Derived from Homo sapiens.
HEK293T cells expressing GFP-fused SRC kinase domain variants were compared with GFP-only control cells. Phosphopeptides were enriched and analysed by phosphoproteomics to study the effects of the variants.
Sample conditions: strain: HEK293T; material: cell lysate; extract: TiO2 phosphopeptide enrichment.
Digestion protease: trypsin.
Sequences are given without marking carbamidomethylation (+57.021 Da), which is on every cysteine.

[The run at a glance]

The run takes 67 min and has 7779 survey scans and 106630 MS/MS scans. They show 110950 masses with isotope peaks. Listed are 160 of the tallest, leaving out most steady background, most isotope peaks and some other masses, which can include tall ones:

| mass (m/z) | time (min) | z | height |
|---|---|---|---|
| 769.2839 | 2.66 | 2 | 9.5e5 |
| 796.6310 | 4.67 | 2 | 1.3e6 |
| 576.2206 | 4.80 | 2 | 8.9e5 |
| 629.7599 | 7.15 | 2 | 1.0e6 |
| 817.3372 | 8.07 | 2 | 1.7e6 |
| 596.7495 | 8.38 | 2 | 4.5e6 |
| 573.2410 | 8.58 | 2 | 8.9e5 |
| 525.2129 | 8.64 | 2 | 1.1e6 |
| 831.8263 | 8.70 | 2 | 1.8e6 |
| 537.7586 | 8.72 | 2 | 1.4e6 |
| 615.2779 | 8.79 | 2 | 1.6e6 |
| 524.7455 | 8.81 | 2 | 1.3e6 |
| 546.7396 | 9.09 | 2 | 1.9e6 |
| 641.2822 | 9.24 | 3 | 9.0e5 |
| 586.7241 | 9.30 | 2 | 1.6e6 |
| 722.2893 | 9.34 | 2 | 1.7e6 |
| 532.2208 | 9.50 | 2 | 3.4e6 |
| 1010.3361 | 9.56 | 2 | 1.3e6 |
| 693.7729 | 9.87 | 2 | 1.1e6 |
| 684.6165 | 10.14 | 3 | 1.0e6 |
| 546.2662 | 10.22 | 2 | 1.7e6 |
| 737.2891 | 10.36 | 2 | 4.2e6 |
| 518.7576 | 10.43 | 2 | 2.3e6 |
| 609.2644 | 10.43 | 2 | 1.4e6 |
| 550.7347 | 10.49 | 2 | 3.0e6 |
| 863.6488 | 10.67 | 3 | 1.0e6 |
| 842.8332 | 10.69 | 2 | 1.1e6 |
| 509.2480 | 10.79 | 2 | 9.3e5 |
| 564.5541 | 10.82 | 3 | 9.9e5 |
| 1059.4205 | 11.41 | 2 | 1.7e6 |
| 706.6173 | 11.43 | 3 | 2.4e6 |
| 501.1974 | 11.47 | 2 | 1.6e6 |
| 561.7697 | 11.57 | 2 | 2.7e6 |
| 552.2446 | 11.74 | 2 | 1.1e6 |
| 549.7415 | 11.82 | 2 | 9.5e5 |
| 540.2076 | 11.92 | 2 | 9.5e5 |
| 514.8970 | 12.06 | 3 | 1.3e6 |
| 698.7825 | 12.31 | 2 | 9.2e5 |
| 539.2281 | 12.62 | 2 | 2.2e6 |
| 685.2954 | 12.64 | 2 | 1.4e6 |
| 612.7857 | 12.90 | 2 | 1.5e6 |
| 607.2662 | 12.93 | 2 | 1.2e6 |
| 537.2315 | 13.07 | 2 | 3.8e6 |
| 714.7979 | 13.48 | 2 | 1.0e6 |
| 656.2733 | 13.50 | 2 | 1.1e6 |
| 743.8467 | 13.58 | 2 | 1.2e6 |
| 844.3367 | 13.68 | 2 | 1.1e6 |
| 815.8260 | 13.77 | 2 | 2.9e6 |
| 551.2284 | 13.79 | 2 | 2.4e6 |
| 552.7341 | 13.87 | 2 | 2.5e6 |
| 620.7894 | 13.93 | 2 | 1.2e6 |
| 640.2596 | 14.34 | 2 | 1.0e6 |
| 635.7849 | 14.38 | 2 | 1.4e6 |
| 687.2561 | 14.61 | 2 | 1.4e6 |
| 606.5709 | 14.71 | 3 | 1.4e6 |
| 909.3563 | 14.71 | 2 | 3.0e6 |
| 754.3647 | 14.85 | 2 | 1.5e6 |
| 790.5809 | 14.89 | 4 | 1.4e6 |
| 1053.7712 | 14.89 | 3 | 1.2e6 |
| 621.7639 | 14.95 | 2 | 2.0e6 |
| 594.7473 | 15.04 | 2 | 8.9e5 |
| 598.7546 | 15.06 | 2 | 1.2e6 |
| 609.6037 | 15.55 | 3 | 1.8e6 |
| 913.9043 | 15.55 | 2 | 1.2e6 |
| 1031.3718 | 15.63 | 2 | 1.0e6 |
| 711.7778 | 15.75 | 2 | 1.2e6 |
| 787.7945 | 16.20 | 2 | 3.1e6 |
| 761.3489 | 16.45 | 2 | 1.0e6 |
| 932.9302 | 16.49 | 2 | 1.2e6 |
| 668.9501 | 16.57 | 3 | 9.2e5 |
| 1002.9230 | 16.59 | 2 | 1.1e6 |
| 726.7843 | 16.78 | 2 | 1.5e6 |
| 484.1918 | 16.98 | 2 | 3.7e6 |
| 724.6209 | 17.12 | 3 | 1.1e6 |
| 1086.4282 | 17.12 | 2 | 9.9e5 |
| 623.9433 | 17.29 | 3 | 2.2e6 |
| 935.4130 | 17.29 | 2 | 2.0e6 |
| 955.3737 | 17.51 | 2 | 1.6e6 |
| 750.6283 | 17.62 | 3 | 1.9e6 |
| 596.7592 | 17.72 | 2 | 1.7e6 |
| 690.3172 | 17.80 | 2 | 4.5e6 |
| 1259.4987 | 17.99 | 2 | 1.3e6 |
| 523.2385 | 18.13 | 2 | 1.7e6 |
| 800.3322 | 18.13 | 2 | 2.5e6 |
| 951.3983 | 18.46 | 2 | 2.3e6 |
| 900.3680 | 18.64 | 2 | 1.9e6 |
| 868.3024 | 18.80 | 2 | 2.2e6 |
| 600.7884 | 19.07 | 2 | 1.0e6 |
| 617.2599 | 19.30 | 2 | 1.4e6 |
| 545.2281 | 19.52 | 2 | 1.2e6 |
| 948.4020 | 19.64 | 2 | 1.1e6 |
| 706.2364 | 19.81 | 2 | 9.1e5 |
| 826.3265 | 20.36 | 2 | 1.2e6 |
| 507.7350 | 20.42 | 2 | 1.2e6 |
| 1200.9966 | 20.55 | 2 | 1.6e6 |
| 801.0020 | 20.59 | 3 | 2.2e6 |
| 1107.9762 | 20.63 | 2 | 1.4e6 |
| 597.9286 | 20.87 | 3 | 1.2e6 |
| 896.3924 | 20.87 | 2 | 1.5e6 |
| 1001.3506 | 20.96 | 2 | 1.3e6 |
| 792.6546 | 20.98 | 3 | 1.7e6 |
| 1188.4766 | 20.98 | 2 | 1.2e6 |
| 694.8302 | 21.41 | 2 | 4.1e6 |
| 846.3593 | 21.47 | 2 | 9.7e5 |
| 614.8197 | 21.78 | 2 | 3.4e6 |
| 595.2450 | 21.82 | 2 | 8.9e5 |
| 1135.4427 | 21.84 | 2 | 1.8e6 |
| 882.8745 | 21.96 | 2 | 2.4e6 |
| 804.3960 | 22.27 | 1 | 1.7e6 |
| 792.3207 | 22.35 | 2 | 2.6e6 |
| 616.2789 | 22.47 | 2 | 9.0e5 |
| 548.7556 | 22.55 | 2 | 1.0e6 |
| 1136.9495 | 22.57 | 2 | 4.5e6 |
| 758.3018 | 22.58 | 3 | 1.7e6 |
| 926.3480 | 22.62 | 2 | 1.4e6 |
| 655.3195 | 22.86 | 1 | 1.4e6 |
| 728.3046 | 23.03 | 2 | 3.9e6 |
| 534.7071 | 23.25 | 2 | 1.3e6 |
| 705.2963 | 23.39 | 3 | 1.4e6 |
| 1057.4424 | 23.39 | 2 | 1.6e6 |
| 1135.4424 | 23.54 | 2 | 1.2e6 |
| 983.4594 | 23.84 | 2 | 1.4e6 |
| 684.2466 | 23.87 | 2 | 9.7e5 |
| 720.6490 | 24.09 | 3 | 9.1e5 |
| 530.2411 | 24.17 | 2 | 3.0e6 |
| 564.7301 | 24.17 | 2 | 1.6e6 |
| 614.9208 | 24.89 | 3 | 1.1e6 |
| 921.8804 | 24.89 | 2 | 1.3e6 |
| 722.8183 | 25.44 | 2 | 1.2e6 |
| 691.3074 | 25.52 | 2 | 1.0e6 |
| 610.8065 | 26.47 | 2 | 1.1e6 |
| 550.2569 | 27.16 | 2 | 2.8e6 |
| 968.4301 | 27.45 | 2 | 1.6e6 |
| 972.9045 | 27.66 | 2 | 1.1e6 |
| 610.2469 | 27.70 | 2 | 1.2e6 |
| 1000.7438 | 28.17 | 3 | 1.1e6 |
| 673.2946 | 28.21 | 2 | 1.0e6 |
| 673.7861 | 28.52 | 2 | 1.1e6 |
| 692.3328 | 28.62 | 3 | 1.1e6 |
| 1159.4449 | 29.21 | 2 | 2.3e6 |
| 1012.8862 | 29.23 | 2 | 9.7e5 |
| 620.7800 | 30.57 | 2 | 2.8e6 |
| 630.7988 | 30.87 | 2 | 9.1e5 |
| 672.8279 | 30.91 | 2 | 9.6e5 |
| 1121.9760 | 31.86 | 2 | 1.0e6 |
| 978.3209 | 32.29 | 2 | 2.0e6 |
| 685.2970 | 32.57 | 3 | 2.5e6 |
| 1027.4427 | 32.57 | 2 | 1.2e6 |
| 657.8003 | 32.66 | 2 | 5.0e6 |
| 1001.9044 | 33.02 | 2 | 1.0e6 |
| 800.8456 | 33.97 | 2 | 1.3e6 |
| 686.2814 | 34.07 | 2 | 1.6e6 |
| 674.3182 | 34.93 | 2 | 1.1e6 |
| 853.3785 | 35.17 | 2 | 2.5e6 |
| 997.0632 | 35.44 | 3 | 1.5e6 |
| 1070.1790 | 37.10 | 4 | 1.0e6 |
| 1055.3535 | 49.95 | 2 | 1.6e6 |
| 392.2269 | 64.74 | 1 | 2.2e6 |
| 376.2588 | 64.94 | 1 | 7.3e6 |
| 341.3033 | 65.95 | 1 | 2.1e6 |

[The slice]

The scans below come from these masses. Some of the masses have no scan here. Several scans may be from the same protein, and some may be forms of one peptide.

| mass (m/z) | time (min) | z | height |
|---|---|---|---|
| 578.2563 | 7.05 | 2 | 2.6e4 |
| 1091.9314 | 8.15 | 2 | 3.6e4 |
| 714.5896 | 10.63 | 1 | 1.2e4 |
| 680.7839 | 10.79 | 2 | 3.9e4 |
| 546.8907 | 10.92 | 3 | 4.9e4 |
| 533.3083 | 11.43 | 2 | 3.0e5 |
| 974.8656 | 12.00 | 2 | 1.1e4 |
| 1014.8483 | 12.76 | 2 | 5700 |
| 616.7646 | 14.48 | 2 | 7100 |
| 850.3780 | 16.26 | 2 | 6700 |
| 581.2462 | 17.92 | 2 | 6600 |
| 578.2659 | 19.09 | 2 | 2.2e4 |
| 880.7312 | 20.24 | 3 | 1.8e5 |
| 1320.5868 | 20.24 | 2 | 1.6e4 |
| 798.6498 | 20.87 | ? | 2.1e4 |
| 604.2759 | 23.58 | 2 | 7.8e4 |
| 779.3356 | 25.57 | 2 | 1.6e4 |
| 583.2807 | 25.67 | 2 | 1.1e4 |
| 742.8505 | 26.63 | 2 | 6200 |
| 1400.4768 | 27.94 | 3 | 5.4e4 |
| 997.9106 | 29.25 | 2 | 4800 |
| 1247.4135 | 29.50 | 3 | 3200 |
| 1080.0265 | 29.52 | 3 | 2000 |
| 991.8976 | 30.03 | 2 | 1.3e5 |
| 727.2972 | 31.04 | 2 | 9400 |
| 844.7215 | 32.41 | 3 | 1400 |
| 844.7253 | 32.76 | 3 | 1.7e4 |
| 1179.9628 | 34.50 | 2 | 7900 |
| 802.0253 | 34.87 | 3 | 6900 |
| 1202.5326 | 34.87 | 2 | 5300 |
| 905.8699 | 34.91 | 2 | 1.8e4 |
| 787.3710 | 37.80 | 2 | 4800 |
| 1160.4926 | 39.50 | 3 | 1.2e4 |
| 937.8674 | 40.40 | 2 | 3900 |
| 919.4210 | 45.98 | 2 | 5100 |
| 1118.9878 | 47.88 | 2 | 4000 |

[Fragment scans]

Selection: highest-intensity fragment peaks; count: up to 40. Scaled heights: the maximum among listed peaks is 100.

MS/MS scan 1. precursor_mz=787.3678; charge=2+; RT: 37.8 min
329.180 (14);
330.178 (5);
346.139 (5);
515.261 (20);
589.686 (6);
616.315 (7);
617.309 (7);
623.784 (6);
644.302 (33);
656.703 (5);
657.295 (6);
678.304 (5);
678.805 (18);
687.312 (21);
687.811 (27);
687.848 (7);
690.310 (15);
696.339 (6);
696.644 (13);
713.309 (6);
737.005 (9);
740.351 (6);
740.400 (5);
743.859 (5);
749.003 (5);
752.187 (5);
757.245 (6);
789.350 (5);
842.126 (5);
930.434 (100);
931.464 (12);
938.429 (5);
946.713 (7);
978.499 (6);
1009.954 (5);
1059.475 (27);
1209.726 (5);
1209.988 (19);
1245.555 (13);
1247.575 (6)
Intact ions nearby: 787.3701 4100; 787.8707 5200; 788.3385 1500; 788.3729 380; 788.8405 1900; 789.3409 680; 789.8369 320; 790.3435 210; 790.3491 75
Peak identities: 930.434: y8, 1059.475: y9, 1245.555: y10, 687.312: y11++, 743.859: y12++, 329.180: b3, 515.261: b4, 644.302: b5, 678.304: y11-H2O++, 678.805: y11-NH3++, 687.811: y11++ M+1
First choice: SLQWEPAY(ph)GTLTK, 85%

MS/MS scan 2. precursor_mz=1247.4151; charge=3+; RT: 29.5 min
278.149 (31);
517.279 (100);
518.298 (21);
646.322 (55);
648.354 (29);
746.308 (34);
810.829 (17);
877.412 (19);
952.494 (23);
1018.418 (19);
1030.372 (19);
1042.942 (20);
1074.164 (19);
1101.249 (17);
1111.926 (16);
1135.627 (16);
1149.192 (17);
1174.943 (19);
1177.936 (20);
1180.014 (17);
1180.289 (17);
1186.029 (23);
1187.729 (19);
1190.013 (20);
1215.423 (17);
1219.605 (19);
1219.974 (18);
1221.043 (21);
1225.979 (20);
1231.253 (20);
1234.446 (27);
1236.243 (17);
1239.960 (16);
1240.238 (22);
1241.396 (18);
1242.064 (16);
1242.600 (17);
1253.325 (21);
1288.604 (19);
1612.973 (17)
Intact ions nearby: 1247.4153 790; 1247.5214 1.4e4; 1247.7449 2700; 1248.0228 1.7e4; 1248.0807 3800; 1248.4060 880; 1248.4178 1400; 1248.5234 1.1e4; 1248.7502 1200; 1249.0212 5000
Peak identities: 278.149: y2, 517.279: y5, 646.322: y6, 746.308: y13++, 810.829: y14++, 1234.446: y21++, 1241.396: precursor-H2O+++
First choice: DEEEDDDS(ph)EEDEEDDEDEDEDEDEIEPAAMK, 60%

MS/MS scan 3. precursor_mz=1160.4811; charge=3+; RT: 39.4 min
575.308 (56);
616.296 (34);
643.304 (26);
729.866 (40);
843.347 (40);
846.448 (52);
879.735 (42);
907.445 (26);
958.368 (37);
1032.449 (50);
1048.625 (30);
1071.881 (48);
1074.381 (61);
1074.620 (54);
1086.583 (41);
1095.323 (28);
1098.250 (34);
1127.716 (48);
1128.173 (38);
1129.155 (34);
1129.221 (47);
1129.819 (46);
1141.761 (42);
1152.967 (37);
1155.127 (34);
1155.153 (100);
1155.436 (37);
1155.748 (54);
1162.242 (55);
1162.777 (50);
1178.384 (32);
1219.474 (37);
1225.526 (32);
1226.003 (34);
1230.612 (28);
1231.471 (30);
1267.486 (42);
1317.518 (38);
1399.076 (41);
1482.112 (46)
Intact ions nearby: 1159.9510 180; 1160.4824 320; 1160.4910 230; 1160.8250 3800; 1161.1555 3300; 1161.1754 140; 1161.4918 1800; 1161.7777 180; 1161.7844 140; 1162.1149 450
Peak identities: 846.448: y7, 1230.612: y11, 1231.471: b23++, 1317.518: b25++
First choice: DHGFEVASTS(ph)PEDESPGSNPEPDATPFQEGLR, 35%; else DHGFEVAS(ph)TSPEDESPGSNPEPDATPFQEGLR, 10%; else DHGFEVASTSPEDES(ph)PGSNPEPDATPFQEGLR, 10%
The site of the modification is ambiguous.

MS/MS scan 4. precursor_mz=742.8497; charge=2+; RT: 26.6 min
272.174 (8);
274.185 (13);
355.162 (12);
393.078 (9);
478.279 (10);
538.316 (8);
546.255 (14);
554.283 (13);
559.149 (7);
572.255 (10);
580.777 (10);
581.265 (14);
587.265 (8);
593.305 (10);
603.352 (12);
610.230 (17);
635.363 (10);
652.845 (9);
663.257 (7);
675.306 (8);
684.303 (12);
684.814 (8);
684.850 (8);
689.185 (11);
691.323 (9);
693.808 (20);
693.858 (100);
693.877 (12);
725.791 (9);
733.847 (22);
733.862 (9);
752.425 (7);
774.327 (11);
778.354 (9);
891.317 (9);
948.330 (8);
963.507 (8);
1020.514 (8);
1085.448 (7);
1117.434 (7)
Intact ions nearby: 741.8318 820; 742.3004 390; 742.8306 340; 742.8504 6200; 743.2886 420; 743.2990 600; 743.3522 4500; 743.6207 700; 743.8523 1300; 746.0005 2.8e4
Peak identities: 272.174: y2, 963.507: y8, 1020.514: y9, 554.283: y10++, 603.352: y12-H3PO4++, 752.425: b8-H3PO4, 693.858: precursor-H3PO4++, 733.847: precursor-H2O++
First choice: T(ph)PVSGSLKS(ph)PVPR, 95%

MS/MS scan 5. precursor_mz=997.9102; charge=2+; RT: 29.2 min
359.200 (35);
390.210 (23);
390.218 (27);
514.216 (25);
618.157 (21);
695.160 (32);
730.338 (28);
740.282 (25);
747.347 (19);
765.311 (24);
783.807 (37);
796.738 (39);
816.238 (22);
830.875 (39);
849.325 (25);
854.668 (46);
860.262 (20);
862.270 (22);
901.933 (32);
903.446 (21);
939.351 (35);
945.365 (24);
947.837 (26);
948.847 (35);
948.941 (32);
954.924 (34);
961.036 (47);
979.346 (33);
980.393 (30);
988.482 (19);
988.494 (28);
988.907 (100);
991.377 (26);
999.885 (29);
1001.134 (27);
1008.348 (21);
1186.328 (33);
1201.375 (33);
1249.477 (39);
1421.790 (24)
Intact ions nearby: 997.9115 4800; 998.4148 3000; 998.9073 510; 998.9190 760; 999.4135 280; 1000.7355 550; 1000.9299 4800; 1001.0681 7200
Peak identities: 390.210: y4, 747.347: y7, 988.482: y9, 860.262: b7, 988.907: precursor-H2O++
First choice: IEDDGSY(ph)FQINQDGGTR, 55%; else IEDDGS(ph)YFQINQDGGTR, 30%
The site of the modification is ambiguous.

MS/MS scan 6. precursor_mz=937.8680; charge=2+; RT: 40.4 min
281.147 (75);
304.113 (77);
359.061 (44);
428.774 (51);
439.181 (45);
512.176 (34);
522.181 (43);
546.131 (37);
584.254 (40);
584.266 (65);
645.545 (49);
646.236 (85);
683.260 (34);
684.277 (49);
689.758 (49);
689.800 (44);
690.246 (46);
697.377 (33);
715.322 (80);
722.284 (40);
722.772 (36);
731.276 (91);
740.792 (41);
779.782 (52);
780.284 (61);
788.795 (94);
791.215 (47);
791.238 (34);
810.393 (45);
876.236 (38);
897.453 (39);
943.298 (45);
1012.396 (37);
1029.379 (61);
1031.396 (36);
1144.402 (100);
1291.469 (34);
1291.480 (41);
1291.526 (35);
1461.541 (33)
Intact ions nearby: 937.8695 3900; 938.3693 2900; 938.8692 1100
Peak identities: 281.147: y2, 584.254: y5, 715.322: b6, 1029.379: b8, 1144.402: b9, 1291.480: b10, 1461.541: b12-H2O, 304.113: STD internal
First choice: IIEEDDAY(ph)DFSTDYV, 90%

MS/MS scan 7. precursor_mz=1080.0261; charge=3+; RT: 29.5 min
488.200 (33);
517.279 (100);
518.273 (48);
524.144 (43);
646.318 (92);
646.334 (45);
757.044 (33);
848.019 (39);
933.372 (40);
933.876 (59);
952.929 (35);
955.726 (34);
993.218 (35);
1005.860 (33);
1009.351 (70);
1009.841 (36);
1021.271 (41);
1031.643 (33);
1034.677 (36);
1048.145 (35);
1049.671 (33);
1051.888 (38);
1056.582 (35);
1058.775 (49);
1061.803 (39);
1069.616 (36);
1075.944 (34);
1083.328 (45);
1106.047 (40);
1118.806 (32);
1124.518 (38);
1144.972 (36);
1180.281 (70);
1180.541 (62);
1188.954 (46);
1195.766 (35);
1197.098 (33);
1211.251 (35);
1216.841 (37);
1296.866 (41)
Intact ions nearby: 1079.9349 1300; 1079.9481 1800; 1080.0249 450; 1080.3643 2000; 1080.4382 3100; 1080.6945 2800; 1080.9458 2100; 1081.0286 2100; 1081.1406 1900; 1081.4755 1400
Peak identities: 517.279: y5, 646.318: y6
First choice: DDDS(ph)EEDEEDDEDEDEDEDEIEPAAMK, 60%

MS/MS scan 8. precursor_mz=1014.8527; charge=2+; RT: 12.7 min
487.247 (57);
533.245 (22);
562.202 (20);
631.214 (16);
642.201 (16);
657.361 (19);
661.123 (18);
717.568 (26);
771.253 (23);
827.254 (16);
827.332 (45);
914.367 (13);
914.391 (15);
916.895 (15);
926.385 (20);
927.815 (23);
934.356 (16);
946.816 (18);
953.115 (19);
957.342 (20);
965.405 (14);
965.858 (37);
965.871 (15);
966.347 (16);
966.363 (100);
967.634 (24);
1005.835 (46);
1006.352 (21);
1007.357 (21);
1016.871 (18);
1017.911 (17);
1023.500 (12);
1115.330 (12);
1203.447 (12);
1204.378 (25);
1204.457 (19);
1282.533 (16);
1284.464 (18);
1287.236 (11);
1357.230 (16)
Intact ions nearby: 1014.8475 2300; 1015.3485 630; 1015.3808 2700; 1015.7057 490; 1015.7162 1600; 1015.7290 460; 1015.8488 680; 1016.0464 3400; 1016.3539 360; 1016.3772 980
Peak identities: 487.247: y4, 827.332: y6, 914.367: y7, 1203.447: y9, 562.202: b4, 1115.330: b8, 631.214: b5-H3PO4, 771.253: b12-H3PO4++, 965.858: precursor-H3PO4++, 1005.835: precursor-H2O++
First choice: HKS(ph)ES(ph)PCESPY(ph)PNEK, 60%

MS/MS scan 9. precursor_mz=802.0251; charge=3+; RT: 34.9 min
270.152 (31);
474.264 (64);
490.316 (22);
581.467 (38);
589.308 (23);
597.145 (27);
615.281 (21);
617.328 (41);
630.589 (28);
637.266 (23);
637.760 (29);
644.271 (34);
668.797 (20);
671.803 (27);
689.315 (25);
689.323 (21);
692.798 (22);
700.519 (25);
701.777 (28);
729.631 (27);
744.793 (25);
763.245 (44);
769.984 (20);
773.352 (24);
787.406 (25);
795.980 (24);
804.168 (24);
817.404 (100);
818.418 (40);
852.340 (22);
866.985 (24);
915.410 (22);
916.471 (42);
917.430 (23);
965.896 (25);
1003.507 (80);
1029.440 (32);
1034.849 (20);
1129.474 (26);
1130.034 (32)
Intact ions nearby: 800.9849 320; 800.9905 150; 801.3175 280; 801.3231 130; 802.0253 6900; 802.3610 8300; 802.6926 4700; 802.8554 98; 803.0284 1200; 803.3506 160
Peak identities: 474.264: y4, 817.404: y7, 916.471: y8, 1003.507: y9, 617.328: b5, 744.793: b12++, 965.896: b16++, 1129.474: b19++, 615.281: y11-H2O++
First choice: KPDYLPY(ph)AEDESVDDLAQQK, 90%

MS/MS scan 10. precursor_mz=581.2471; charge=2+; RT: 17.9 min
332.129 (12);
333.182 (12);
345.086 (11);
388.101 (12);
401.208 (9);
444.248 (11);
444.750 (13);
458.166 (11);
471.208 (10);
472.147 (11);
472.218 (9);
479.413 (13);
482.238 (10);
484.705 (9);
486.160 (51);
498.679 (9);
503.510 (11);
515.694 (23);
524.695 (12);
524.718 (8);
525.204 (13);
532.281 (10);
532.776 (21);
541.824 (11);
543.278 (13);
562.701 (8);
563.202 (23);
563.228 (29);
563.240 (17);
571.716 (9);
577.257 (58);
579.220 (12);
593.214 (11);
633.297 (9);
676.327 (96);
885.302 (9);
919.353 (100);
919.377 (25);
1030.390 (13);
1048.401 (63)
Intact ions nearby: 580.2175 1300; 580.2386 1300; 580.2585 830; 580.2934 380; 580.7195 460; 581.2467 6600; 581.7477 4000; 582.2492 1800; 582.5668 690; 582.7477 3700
Peak identities: 333.182: y3, 577.257: y5, 676.327: y6, 919.353: y7, 1048.401: y8, 524.695: y8++, 486.160: b3, 1030.390: y8-H2O, 515.694: y8-H2O++, 458.166: a3, 472.147: EY(ph)V internal
First choice: IEY(ph)VDETGR, 99%

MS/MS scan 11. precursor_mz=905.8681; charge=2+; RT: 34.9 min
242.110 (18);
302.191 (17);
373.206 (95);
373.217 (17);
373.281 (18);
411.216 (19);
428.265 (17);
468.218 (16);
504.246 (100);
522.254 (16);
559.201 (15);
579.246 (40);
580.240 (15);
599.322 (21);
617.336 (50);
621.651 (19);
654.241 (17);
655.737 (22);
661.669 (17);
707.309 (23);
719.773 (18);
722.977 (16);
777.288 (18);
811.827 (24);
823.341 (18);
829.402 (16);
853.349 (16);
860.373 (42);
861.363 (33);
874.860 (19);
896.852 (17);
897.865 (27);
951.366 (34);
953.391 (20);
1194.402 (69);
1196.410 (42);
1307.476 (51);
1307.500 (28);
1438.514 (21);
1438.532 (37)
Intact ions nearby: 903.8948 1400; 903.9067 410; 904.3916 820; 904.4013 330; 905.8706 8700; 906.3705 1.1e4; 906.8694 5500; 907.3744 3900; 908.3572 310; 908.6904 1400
Peak identities: 579.246: y5, 707.309: y6, 951.366: y8, 1194.402: y9, 1307.476: y10, 654.241: y10++, 1438.532: y11, 719.773: y11++, 811.827: y13++, 373.206: b4, 504.246: b5, 617.336: b6, 860.373: b7, 853.349: y14-H2O++, 599.322: b6-H2O, 896.852: precursor-H2O++, 559.201: AMIY(ph) internal
First choice: STLAMIY(ph)EDQGDMEK, 98%

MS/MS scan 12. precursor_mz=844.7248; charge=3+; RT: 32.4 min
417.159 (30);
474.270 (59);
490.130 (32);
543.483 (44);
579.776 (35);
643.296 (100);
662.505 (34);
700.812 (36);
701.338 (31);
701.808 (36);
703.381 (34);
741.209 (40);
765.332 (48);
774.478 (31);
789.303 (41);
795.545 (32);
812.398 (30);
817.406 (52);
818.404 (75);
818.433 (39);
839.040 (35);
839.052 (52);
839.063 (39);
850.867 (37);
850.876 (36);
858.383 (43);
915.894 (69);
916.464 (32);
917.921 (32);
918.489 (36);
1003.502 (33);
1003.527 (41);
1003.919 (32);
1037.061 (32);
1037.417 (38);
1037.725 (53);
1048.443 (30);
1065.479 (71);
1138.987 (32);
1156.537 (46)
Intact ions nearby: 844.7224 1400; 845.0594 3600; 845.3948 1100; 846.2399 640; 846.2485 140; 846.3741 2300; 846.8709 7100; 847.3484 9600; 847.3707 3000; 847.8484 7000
Relative to scan 9, the neutral mass is about 128.10 Da heavier. Shared peaks include that scan's y4, y7, y8 and y9.
Peak identities: 474.270: y4, 817.406: y7, 916.464: y8, 1003.502: y9, 1156.537: b9, 643.296: b10++, 700.812: b11++, 765.332: b12++, 858.383: b14++, 915.894: b15++, 1065.479: b18++, 839.052: precursor-NH3+++, 417.159: SVDD internal
First choice: KKPDY(ph)LPYAEDESVDDLAQQK, 70%; else KKPDYLPY(ph)AEDESVDDLAQQK, 15%
The site of the modification is ambiguous.

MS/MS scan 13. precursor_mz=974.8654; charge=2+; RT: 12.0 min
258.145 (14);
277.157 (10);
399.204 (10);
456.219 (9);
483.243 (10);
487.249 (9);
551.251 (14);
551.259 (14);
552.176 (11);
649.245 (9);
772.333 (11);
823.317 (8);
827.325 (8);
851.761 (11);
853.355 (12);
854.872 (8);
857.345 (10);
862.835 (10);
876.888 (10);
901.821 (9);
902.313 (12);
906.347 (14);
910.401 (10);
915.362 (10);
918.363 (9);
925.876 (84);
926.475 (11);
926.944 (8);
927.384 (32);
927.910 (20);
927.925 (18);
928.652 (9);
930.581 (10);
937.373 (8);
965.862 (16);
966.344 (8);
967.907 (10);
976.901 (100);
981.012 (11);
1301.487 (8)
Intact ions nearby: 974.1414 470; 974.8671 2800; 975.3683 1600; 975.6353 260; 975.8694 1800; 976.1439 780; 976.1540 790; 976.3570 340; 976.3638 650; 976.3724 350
Peak identities: 487.249: y4, 906.347: y14++, 649.245: b5, 901.821: b14++, 258.145: y2-H2O, 857.345: y14-H3PO4++, 551.259: b5-H3PO4, 937.373: b8-H3PO4, 925.876: precursor-H3PO4++, 965.862: precursor-H2O++, 966.344: precursor-NH3++
First choice: HKSES(ph)PCES(ph)PYPNEK, 45%; else HKSES(ph)PCESPY(ph)PNEK, 25%; else HKS(ph)ESPCES(ph)PYPNEK, 10%
The site of the modification is ambiguous.

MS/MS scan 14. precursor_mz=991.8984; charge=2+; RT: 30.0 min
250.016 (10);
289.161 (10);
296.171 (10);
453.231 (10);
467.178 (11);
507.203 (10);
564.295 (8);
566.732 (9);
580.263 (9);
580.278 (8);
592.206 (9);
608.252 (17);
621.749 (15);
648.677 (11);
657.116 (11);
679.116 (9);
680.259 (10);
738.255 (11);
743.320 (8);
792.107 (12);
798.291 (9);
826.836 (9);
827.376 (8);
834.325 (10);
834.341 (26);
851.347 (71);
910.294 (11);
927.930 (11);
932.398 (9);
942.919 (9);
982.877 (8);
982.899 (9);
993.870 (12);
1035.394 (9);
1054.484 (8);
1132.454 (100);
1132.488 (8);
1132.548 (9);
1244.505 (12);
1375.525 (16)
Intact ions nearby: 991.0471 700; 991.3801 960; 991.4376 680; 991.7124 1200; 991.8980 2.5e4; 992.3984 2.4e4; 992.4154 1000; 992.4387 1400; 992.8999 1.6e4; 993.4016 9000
Peak identities: 289.161: y2, 1035.394: y7, 1132.454: y8, 566.732: y8++, 1375.525: y10, 608.252: b5, 851.347: b7, 621.749: y9-H2O++, 834.325: b7-NH3, 580.263: a5, 942.919: precursor-H3PO4++, 982.899: precursor-H2O++
First choice: TDDYLDQPCY(ph)ETINR, 90%

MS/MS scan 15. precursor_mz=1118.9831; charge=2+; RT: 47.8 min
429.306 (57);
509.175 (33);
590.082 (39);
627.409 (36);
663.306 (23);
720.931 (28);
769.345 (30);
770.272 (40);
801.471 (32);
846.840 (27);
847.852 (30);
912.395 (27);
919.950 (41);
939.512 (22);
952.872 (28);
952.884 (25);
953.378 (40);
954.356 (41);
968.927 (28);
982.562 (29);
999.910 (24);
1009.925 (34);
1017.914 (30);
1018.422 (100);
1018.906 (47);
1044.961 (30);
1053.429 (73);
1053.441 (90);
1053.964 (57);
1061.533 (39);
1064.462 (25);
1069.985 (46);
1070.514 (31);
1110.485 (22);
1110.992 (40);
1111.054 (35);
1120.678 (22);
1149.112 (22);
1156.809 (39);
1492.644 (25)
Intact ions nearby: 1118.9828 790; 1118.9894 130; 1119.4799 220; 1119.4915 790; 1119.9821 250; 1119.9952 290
Peak identities: 429.306: y4, 627.409: y6, 801.471: y8, 770.272: b7, 954.356: b9, 1017.914: b19++, 1053.441: b20++, 509.175: b5-H2O, 769.345: b8-H3PO4, 912.395: b18-H3PO4++, 952.872: b18-NH3++, 968.927: b19-H3PO4++, 1069.985: precursor-H3PO4++, 953.378: b18-NH3++ M+1
First choice: KGS(ph)SSNEPSS(ph)DSLSSPTLLAL, 15%; else KGSSS(ph)NEPSS(ph)DSLSSPTLLAL, 15%; else KGSS(ph)SNEPSS(ph)DSLSSPTLLAL, 10%; else KGS(ph)SSNEPSSDS(ph)LSSPTLLAL, 10%
The site of the modification is ambiguous.

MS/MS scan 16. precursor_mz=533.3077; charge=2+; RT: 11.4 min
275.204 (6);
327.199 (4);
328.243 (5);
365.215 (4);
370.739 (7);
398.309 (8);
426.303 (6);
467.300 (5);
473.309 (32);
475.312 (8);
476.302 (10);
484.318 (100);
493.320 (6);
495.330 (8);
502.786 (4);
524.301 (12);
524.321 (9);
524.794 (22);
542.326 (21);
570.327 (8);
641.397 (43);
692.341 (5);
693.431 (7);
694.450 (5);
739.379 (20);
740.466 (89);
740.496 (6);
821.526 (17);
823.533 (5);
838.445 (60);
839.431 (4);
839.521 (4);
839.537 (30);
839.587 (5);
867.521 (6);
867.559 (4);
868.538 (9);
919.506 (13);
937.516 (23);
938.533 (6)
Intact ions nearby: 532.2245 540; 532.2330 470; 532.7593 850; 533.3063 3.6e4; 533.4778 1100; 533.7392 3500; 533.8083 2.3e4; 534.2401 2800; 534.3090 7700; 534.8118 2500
Peak identities: 275.204: y2, 473.309: y4, 739.379: y6, 838.445: y7, 937.516: y8, 426.303: b4, 919.506: b8, 542.326: y5-H3PO4, 641.397: y6-H3PO4, 740.466: y7-H3PO4, 370.739: y7-H3PO4++, 839.537: y8-H3PO4, 495.330: b5-H3PO4, 693.431: b7-H3PO4, 821.526: b8-H3PO4, 484.318: precursor-H3PO4++, 524.301: precursor-H2O++, 524.794: precursor-NH3++
First choice: KVVVS(ph)PTKK, 99%

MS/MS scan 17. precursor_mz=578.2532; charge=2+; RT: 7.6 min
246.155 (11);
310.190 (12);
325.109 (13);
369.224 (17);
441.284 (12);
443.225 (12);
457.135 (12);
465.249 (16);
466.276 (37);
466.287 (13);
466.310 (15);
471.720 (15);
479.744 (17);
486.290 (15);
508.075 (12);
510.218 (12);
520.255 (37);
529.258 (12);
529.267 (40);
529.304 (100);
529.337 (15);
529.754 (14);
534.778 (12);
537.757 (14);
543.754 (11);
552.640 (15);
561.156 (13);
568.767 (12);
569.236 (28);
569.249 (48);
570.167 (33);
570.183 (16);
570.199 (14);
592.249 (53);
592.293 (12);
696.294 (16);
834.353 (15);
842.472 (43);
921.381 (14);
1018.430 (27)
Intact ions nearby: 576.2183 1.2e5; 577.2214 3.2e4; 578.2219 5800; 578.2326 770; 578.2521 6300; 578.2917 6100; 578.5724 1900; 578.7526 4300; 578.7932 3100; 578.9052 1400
Peak identities: 369.224: y3, 466.276: y4, 834.353: y8, 921.381: y9, 1018.430: y10, 592.249: b7-H3PO4, 529.258: precursor-H3PO4++, 569.249: precursor-H2O++
First choice: HPSGGSS(ph)PPPR, 85%; else HPSGGS(ph)SPPPR, 10%
The site of the modification is ambiguous.

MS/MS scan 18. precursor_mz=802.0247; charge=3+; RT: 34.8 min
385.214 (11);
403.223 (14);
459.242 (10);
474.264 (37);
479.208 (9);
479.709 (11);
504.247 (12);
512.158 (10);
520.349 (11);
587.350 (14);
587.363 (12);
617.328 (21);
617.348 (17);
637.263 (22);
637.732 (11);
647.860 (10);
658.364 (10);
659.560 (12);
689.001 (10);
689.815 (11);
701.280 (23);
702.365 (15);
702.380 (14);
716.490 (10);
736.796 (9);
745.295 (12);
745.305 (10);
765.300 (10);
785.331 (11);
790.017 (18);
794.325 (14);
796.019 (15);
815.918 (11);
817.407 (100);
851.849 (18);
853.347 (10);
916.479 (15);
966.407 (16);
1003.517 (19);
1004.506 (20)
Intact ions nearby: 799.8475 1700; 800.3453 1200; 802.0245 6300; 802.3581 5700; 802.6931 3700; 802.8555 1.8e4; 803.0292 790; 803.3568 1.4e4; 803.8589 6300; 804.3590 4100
The same precursor as scan 9 and at about the same time. Recurring here: that scan's b5, y4, y7, y8 and y9.
Peak identities: 403.223: y3, 474.264: y4, 587.350: y5, 702.380: y6, 817.407: y7, 916.479: y8, 1003.517: y9, 504.247: b4, 617.328: b5, 479.208: b7++, 701.280: b11++, 794.325: b13++, 851.849: b14++, 785.331: b13-H2O++, 796.019: precursor-H2O+++, 479.709: b7++ M+1
First choice: KPDYLPY(ph)AEDESVDDLAQQK, 99%

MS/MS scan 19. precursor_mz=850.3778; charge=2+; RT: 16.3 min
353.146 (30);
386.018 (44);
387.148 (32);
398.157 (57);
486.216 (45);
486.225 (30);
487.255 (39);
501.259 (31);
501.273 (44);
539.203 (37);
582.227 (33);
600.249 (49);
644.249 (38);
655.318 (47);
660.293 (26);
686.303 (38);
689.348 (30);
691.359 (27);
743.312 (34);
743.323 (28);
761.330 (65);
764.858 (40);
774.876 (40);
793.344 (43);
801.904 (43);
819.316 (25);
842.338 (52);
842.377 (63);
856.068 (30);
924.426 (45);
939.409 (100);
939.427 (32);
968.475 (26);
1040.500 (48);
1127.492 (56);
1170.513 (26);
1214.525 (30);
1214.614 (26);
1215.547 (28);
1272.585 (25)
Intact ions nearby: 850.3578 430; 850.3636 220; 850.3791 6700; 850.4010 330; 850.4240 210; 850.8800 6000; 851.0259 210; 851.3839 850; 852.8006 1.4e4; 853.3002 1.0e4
Peak identities: 842.377: y8, 939.427: y9, 1127.492: y11, 1214.525: y12, 387.148: b4, 486.216: b5, 660.293: b7, 761.330: b8, 501.273: y5-H3PO4, 582.227: y5-NH3, 793.344: y16-NH3++, 743.323: b8-H2O, 1170.513: b13-H2O
First choice: PSDSVSSTPAATSTPS(ph)K, 35%; else PSDSVSSTPAATST(ph)PSK, 25%; else PSDSVSSTPAATS(ph)TPSK, 20%; else PSDSVSSTPAAT(ph)STPSK, 5%
The site of the modification is ambiguous.

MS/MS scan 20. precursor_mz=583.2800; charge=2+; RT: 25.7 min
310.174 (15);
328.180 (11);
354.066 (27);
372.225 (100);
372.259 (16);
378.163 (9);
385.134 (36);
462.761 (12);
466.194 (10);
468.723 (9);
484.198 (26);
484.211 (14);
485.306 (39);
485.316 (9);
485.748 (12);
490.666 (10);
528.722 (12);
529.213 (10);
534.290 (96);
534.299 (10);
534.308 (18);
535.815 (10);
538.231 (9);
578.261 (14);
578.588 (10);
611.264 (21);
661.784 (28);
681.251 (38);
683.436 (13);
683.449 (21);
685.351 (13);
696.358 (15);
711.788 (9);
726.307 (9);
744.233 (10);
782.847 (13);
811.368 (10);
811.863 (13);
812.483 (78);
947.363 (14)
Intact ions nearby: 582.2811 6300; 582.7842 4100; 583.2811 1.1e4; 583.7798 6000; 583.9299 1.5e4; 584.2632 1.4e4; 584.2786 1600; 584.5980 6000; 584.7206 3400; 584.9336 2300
Peak identities: 372.225: y3, 485.306: y4, 683.449: y6, 812.483: y7, 354.066: b3, 681.251: b6, 462.761: y8-NH3++, 385.134: b4-H3PO4, 484.198: b5-H3PO4, 696.358: b7-H3PO4, 534.290: precursor-H3PO4++
First choice: S(ph)GEEVVIPQK, 99%

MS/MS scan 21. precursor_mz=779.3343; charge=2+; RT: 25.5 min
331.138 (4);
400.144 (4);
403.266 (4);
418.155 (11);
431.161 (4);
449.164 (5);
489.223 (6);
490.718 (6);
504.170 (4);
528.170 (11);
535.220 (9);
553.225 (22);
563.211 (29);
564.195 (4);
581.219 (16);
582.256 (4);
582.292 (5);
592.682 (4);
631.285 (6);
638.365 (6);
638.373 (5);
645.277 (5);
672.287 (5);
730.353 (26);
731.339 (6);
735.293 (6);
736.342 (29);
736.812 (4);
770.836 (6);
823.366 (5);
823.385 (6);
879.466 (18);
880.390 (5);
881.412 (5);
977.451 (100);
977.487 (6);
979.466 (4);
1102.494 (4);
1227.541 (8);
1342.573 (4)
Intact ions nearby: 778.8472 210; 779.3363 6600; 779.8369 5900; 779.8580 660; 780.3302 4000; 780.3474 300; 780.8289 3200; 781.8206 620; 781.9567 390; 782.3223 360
Peak identities: 736.342: y6, 823.366: y7, 880.390: y8, 977.451: y9, 489.223: y9++, 1227.541: y11, 1342.573: y12, 418.155: b4, 581.219: b5, 735.293: b7, 535.220: y4-NH3, 638.365: y6-H3PO4, 879.466: y9-H3PO4, 400.144: b4-H2O, 563.211: b5-H2O, 564.195: b5-NH3, 553.225: a5, 730.353: precursor-H3PO4++
First choice: SQDSYPGSPSLS(ph)PR, 85%; else SQDSYPGSPS(ph)LSPR, 15%
The site of the modification is ambiguous.

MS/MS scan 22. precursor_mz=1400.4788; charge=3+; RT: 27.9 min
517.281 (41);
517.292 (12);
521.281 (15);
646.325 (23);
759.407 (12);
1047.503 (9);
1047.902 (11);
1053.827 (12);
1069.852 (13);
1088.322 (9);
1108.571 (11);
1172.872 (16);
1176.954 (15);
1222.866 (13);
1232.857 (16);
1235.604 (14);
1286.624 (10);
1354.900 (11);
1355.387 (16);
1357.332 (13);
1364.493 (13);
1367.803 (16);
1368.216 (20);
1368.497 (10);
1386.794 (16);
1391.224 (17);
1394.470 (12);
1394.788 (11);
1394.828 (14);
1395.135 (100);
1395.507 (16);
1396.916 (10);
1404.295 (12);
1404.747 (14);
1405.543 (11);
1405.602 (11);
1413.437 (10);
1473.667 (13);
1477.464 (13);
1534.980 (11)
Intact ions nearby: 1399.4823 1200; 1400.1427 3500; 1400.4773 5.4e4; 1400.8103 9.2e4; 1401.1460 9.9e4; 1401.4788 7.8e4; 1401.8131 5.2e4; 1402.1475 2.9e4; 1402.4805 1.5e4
Peak identities: 517.281: y5, 646.325: y6, 759.407: y7, 1047.902: y18++, 1176.954: y20++, 1232.857: b20++, 1354.900: b22++, 1367.803: precursor-H3PO4+++, 1394.470: precursor-H2O+++, 1394.788: precursor-NH3+++
First choice: KEDS(ph)DEEEDDDSEEDEEDDEDEDEDEDEIEPAAMK, 30%; else KEDSDEEEDDDS(ph)EEDEEDDEDEDEDEDEIEPAAMK, 30%
The site of the modification is ambiguous.

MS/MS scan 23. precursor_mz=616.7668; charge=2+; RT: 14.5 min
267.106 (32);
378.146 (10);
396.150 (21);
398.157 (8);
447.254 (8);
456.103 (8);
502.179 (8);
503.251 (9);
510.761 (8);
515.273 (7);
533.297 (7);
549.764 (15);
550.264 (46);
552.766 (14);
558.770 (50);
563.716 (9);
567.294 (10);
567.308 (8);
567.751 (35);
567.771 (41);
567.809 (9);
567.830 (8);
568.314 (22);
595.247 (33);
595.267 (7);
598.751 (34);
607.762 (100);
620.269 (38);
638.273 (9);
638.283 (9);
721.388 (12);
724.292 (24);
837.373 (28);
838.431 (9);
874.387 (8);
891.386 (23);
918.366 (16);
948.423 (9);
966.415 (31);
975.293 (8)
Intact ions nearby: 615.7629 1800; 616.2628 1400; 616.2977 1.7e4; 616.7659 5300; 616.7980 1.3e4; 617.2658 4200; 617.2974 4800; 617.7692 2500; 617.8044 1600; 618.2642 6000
Peak identities: 595.247: y5, 724.292: y6, 837.373: y7, 966.415: y8, 267.106: b2, 396.150: b3, 638.273: b5, 503.251: y9-H3PO4++, 620.269: b5-H2O, 891.386: b8-H3PO4, 567.771: precursor-H3PO4++, 607.762: precursor-H2O++
First choice: EHELEPSS(ph)PK, 65%; else EHELEPS(ph)SPK, 35%
The site of the modification is ambiguous.

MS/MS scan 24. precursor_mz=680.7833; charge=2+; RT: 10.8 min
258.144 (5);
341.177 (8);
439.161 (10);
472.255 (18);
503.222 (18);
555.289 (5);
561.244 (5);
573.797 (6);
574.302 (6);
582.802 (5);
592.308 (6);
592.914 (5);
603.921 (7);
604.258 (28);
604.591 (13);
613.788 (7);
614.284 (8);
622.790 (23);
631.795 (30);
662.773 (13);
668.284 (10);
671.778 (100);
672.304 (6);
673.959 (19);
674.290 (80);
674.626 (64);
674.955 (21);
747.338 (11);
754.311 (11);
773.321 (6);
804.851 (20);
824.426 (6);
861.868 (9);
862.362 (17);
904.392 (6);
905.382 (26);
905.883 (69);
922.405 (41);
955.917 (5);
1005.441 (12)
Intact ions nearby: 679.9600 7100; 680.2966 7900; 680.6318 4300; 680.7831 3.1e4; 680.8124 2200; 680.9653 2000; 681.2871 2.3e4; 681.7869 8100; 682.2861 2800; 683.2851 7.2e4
Peak identities: 472.255: y4, 754.311: y6, 922.405: y8, 258.144: b2, 439.161: b3, 555.289: y5-H3PO4, 824.426: y8-H3PO4, 904.392: y8-H2O, 905.382: y8-NH3, 1005.441: y9-H3PO4, 503.222: y9-H3PO4++, 341.177: b3-H3PO4, 631.795: precursor-H3PO4++, 671.778: precursor-H2O++
First choice: EKT(ph)PATT(ph)PEAR, 90%; else EKT(ph)PAT(ph)TPEAR, 10%
The site of the modification is ambiguous.

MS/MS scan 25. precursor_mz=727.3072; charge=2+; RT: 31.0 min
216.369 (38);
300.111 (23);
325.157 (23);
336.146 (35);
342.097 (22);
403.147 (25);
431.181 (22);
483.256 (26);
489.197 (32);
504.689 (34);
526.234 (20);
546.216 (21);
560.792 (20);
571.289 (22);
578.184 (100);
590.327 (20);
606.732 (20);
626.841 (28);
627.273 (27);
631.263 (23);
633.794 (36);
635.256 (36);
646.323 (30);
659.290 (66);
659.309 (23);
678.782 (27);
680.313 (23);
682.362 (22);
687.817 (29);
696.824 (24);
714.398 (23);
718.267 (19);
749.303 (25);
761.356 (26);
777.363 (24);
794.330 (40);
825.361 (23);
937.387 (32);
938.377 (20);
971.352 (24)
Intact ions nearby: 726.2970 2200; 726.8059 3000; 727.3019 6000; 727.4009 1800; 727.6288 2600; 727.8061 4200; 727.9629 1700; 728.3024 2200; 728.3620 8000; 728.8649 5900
Peak identities: 578.184: y3, 971.352: y6, 635.256: y9++, 678.782: y10++, 483.256: b5, 646.323: b6, 777.363: b7
First choice: PSQGIYMVY(ph)CR, 99%

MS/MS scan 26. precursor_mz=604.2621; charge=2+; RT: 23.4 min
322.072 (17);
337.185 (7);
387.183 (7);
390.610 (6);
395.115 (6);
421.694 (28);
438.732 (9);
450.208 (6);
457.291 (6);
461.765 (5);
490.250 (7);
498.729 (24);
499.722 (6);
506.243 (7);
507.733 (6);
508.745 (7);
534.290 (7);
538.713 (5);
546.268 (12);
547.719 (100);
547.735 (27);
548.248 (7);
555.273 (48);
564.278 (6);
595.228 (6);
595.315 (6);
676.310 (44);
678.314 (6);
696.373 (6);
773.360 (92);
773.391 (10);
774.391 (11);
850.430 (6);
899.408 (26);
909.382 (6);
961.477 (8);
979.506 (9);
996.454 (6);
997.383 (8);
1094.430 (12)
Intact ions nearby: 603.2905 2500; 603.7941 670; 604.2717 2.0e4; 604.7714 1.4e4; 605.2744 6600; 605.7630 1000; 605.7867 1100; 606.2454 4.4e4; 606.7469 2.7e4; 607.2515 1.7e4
Peak identities: 450.208: y4, 676.310: y6, 773.360: y7, 387.183: y7++, 997.383: y9, 1094.430: y10, 547.719: y10++, 421.694: y8-H3PO4++, 899.408: y9-H3PO4, 996.454: y10-H3PO4, 498.729: y10-H3PO4++, 538.713: y10-H2O++, 337.185: b4-H3PO4, 555.273: precursor-H3PO4++
First choice: IPGS(ph)PPESMGR, 99%

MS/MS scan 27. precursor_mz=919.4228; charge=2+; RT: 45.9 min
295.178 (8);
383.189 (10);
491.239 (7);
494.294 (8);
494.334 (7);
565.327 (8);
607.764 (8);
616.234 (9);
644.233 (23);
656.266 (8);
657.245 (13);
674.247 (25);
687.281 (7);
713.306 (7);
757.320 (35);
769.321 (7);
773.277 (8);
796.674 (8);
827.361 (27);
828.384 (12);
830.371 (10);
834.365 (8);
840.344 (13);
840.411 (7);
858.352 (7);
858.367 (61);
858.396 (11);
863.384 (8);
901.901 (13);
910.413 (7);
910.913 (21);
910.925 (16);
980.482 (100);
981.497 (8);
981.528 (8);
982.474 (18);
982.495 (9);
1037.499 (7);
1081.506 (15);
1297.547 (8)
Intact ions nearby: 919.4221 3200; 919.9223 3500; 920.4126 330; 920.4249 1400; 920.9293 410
Peak identities: 494.294: y4, 980.482: y8, 1081.506: y9, 827.361: y13++, 644.233: b5, 757.320: b6, 858.367: b7, 383.189: b4-H2O, 840.344: b7-H2O, 616.234: a5, 830.371: a7, 910.413: precursor-H2O++, 910.913: precursor-NH3++
First choice: LASEY(ph)LTPEEMVTFK, 90%

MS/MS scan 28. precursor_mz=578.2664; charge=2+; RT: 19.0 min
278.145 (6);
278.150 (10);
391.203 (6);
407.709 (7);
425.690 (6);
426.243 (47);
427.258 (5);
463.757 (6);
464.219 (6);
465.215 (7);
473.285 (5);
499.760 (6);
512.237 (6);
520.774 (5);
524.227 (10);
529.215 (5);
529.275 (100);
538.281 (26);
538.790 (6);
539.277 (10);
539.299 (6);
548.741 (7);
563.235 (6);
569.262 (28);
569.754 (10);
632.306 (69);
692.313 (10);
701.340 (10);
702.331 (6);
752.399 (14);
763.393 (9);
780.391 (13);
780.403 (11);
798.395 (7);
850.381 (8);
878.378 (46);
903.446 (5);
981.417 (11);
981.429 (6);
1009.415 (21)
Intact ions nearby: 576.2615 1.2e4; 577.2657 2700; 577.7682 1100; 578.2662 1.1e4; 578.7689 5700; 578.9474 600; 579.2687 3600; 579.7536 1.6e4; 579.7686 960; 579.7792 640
Peak identities: 278.150: y2, 464.219: y4, 632.306: y6, 524.227: b4, 692.313: b6, 878.378: b8, 1009.415: b9, 701.340: y7-H3PO4, 407.709: y8-H3PO4++, 426.243: b4-H3PO4, 780.403: b8-H3PO4, 850.381: a8, 981.417: a9, 529.275: precursor-H3PO4++, 569.262: precursor-H2O++, 569.754: precursor-NH3++
First choice: SRLS(ph)PAGEMK, 50%

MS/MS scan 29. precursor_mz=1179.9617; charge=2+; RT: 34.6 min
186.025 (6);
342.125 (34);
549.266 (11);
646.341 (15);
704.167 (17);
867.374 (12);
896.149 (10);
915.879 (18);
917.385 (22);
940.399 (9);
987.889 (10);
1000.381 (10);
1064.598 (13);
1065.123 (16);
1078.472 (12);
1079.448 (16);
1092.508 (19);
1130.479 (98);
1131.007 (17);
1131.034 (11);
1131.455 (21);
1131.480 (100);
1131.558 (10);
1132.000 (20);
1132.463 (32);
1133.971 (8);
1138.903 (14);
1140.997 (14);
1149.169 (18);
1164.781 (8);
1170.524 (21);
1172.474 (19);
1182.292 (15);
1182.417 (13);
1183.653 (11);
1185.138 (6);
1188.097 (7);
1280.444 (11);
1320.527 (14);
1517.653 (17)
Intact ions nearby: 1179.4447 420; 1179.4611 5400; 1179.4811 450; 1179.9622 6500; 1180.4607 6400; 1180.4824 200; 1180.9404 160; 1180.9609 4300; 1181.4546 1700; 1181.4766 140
Peak identities: -
First choice: none found

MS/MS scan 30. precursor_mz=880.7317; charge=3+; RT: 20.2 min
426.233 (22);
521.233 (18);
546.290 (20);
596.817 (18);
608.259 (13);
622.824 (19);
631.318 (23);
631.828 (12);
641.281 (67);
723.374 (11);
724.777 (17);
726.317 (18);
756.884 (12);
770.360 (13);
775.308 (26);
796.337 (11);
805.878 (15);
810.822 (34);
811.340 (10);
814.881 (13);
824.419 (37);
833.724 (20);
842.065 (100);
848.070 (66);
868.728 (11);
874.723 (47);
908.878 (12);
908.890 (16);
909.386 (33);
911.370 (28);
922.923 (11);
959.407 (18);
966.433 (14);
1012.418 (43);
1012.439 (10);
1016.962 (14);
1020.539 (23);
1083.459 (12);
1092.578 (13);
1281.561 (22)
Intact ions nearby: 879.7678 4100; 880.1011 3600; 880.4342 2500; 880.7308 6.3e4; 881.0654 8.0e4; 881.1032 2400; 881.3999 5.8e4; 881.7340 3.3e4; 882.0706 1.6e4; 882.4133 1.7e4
Peak identities: 521.233: y5, 608.259: y6, 796.337: y8, 911.370: y9, 1012.418: y10, 1083.459: y11, 1281.561: y13, 641.281: y13++, 724.777: y14++, 775.308: y15++, 810.822: y16++, 908.878: y18++, 959.407: y19++, 426.233: b4, 723.374: b7, 824.419: b8, 1020.539: b10, 546.290: b11++, 596.817: b12++, 814.881: b16++, 922.923: b18++, 966.433: b19++, 1016.962: b20++, 726.317: y15-H3PO4++, 631.318: b13-H3PO4++, 770.360: b15-H2O++, 805.878: b16-H2O++, 848.070: precursor-H3PO4+++, 874.723: precursor-H2O+++
First choice: PAEKPAETPVATS(ph)PTATDSTSGDSSR, 98%

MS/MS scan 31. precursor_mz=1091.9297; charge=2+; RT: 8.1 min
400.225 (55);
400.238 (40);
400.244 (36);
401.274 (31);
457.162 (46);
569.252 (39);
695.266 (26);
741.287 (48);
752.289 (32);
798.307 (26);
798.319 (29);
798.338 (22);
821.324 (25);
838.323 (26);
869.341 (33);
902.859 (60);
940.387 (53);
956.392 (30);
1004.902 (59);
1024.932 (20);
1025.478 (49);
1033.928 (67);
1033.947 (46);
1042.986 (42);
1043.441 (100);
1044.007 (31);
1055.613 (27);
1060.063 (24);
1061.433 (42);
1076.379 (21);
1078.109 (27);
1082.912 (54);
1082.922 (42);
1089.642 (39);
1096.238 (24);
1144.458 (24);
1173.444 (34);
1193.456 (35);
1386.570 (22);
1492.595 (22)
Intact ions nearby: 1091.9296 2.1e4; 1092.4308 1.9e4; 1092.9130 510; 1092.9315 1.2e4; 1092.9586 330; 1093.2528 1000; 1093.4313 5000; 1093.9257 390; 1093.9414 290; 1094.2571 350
Peak identities: 400.225: y4, 741.287: y7, 798.319: y8, 869.341: y9, 956.392: y10, 1144.458: y12, 1004.902: y23++, 838.323: b10, 1082.922: precursor-H2O++
First choice: SSGNSSSSGSGSGSTSAGSSS(ph)PGAR, 75%; else SSGNSSSSGSGSGSTSAGS(ph)SSPGAR, 10%; else SSGNSSSSGSGSGSTSAGSS(ph)SPGAR, 5%
The site of the modification is ambiguous.

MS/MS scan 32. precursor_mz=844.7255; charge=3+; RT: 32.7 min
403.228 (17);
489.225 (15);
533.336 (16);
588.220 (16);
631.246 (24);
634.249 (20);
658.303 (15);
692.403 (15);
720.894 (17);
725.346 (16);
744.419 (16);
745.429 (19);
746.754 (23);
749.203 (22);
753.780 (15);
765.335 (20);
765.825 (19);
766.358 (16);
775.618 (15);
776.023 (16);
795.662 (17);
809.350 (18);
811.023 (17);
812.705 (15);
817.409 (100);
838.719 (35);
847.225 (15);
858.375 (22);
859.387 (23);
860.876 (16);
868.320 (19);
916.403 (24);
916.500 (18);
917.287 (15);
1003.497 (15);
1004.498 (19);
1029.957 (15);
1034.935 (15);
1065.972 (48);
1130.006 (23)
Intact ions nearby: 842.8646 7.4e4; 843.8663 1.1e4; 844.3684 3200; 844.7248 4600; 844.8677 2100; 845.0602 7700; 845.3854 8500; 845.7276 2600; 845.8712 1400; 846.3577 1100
Compared with scan 9, the neutral mass is about 128.10 Da heavier. Recurring here: scan 9's y7 and y9. Moved by the same mass, divided by the ion's charge: scan 9's b5 to 745.429 (b6 here), b16++ to 1029.957 (b17++ here).
Peak identities: 403.228: y3, 817.409: y7, 1003.497: y9, 745.429: b6, 765.335: b12++, 858.375: b14++, 1029.957: b17++, 838.719: precursor-H2O+++, 1004.498: y9 M+1
First choice: KKPDYLPY(ph)AEDESVDDLAQQK, 55%

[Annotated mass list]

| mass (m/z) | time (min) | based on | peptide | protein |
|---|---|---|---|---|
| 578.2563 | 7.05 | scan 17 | HPSGGSS(ph)PPPR (site uncertain) | PLEKHA7 |
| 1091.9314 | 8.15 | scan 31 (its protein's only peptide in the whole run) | SSGNSSSSGSGSGSTSAGSSS(ph)PGAR (site uncertain) | ASPH (rests on one peptide) |
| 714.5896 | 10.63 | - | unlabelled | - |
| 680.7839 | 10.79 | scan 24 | EKT(ph)PATT(ph)PEAR (site uncertain) | THOC2 |
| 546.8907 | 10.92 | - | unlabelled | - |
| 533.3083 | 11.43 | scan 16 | KVVVS(ph)PTKK | NCL |
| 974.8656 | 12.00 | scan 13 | HKSES(ph)PCES(ph)PYPNEK (only a guess) | THOC2, if the peptide is right |
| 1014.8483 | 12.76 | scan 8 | HKS(ph)ES(ph)PCESPY(ph)PNEK (uncertain) | THOC2, if the peptide is right |
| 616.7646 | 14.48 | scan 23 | EHELEPSS(ph)PK (site uncertain) | PHF6 |
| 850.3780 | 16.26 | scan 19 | PSDSVSSTPAATSTPS(ph)K (site uncertain) | CIZ1 |
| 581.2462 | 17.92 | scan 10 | IEY(ph)VDETGR | SART1 |
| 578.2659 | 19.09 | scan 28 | SRLS(ph)PAGEMK (only a guess) | BCL2L13, if the peptide is right |
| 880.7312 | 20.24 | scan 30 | PAEKPAETPVATS(ph)PTATDSTSGDSSR | RAD23B |
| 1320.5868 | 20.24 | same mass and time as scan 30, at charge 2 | PAEKPAETPVATS(ph)PTATDSTSGDSSR | RAD23B |
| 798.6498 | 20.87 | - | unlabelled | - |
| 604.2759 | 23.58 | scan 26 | IPGS(ph)PPESMGR | GDI2 |
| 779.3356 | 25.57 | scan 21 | SQDSYPGSPSLS(ph)PR (site uncertain) | RANBP10 |
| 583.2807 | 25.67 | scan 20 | S(ph)GEEVVIPQK | NCL |
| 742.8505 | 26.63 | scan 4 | T(ph)PVSGSLKS(ph)PVPR | THOC2 |
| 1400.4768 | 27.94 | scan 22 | KEDS(ph)DEEEDDDSEEDEEDDEDEDEDEDEIEPAAMK (only a guess) | NCL, if the peptide is right |
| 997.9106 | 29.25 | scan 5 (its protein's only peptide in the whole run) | IEDDGSY(ph)FQINQDGGTR (site uncertain) | CIAO3 (rests on one peptide) |
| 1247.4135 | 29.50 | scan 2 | DEEEDDDS(ph)EEDEEDDEDEDEDEDEIEPAAMK (uncertain) | NCL, if the peptide is right |
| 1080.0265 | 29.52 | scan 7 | DDDS(ph)EEDEEDDEDEDEDEDEIEPAAMK (uncertain) | NCL, if the peptide is right |
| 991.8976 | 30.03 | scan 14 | TDDYLDQPCY(ph)ETINR | GDI2 |
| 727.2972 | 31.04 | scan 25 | PSQGIYMVY(ph)CR | PHF6 |
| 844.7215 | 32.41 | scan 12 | KKPDY(ph)LPYAEDESVDDLAQQK (site uncertain) | SART1 |
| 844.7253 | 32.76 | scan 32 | KKPDYLPY(ph)AEDESVDDLAQQK (uncertain) | SART1, if the peptide is right |
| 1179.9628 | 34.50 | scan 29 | unlabelled | - |
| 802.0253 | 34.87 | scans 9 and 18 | KPDYLPY(ph)AEDESVDDLAQQK | SART1 |
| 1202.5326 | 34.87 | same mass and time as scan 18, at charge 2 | KPDYLPY(ph)AEDESVDDLAQQK | SART1 |
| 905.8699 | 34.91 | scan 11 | STLAMIY(ph)EDQGDMEK | GTF3C3 |
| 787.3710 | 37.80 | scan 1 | SLQWEPAY(ph)GTLTK | RAPGEF6 |
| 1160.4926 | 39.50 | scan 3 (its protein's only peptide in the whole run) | DHGFEVASTS(ph)PEDESPGSNPEPDATPFQEGLR (only a guess) | CASP9, if the peptide is right (rests on one peptide) |
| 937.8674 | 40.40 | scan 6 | IIEEDDAY(ph)DFSTDYV | GNL3 |
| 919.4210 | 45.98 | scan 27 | LASEY(ph)LTPEEMVTFK | SART1 |
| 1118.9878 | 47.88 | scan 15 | KGS(ph)SSNEPSS(ph)DSLSSPTLLAL (only a guess) | FOS, if the peptide is right |

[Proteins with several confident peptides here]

- Scans 4 and 24: 2 peptides of THO complex subunit 2 (THOC2, Q8NI27). These scans cover residues 1283-1293 and 1385-1397 of its 1593 residues. Scans 8 and 13 may belong here too.
- Scans 9, 10, 12, 18 and 27: 4 peptides of U4/U6.U5 tri-snRNP-associated protein 1 (SART1, O43290). These scans cover residues 309-329, 386-400 and 710-718 of its 800 residues. Scan 32 may belong here too.
- Scans 14 and 26: 2 peptides of Rab GDP dissociation inhibitor beta (GDI2, P50395). These scans cover residues 58-68 and 194-208 of its 445 residues.
- Scans 16 and 20: 2 peptides of Nucleolin (NCL, P19338). These scans cover residues 42-51 and 63-71 of its 710 residues. Scans 2, 7 and 22 may belong here too.
- Scans 23 and 25: 2 peptides of PHD finger protein 6 (PHF6, Q8IWS0). These scans cover residues 119-129 and 148-157 of its 365 residues.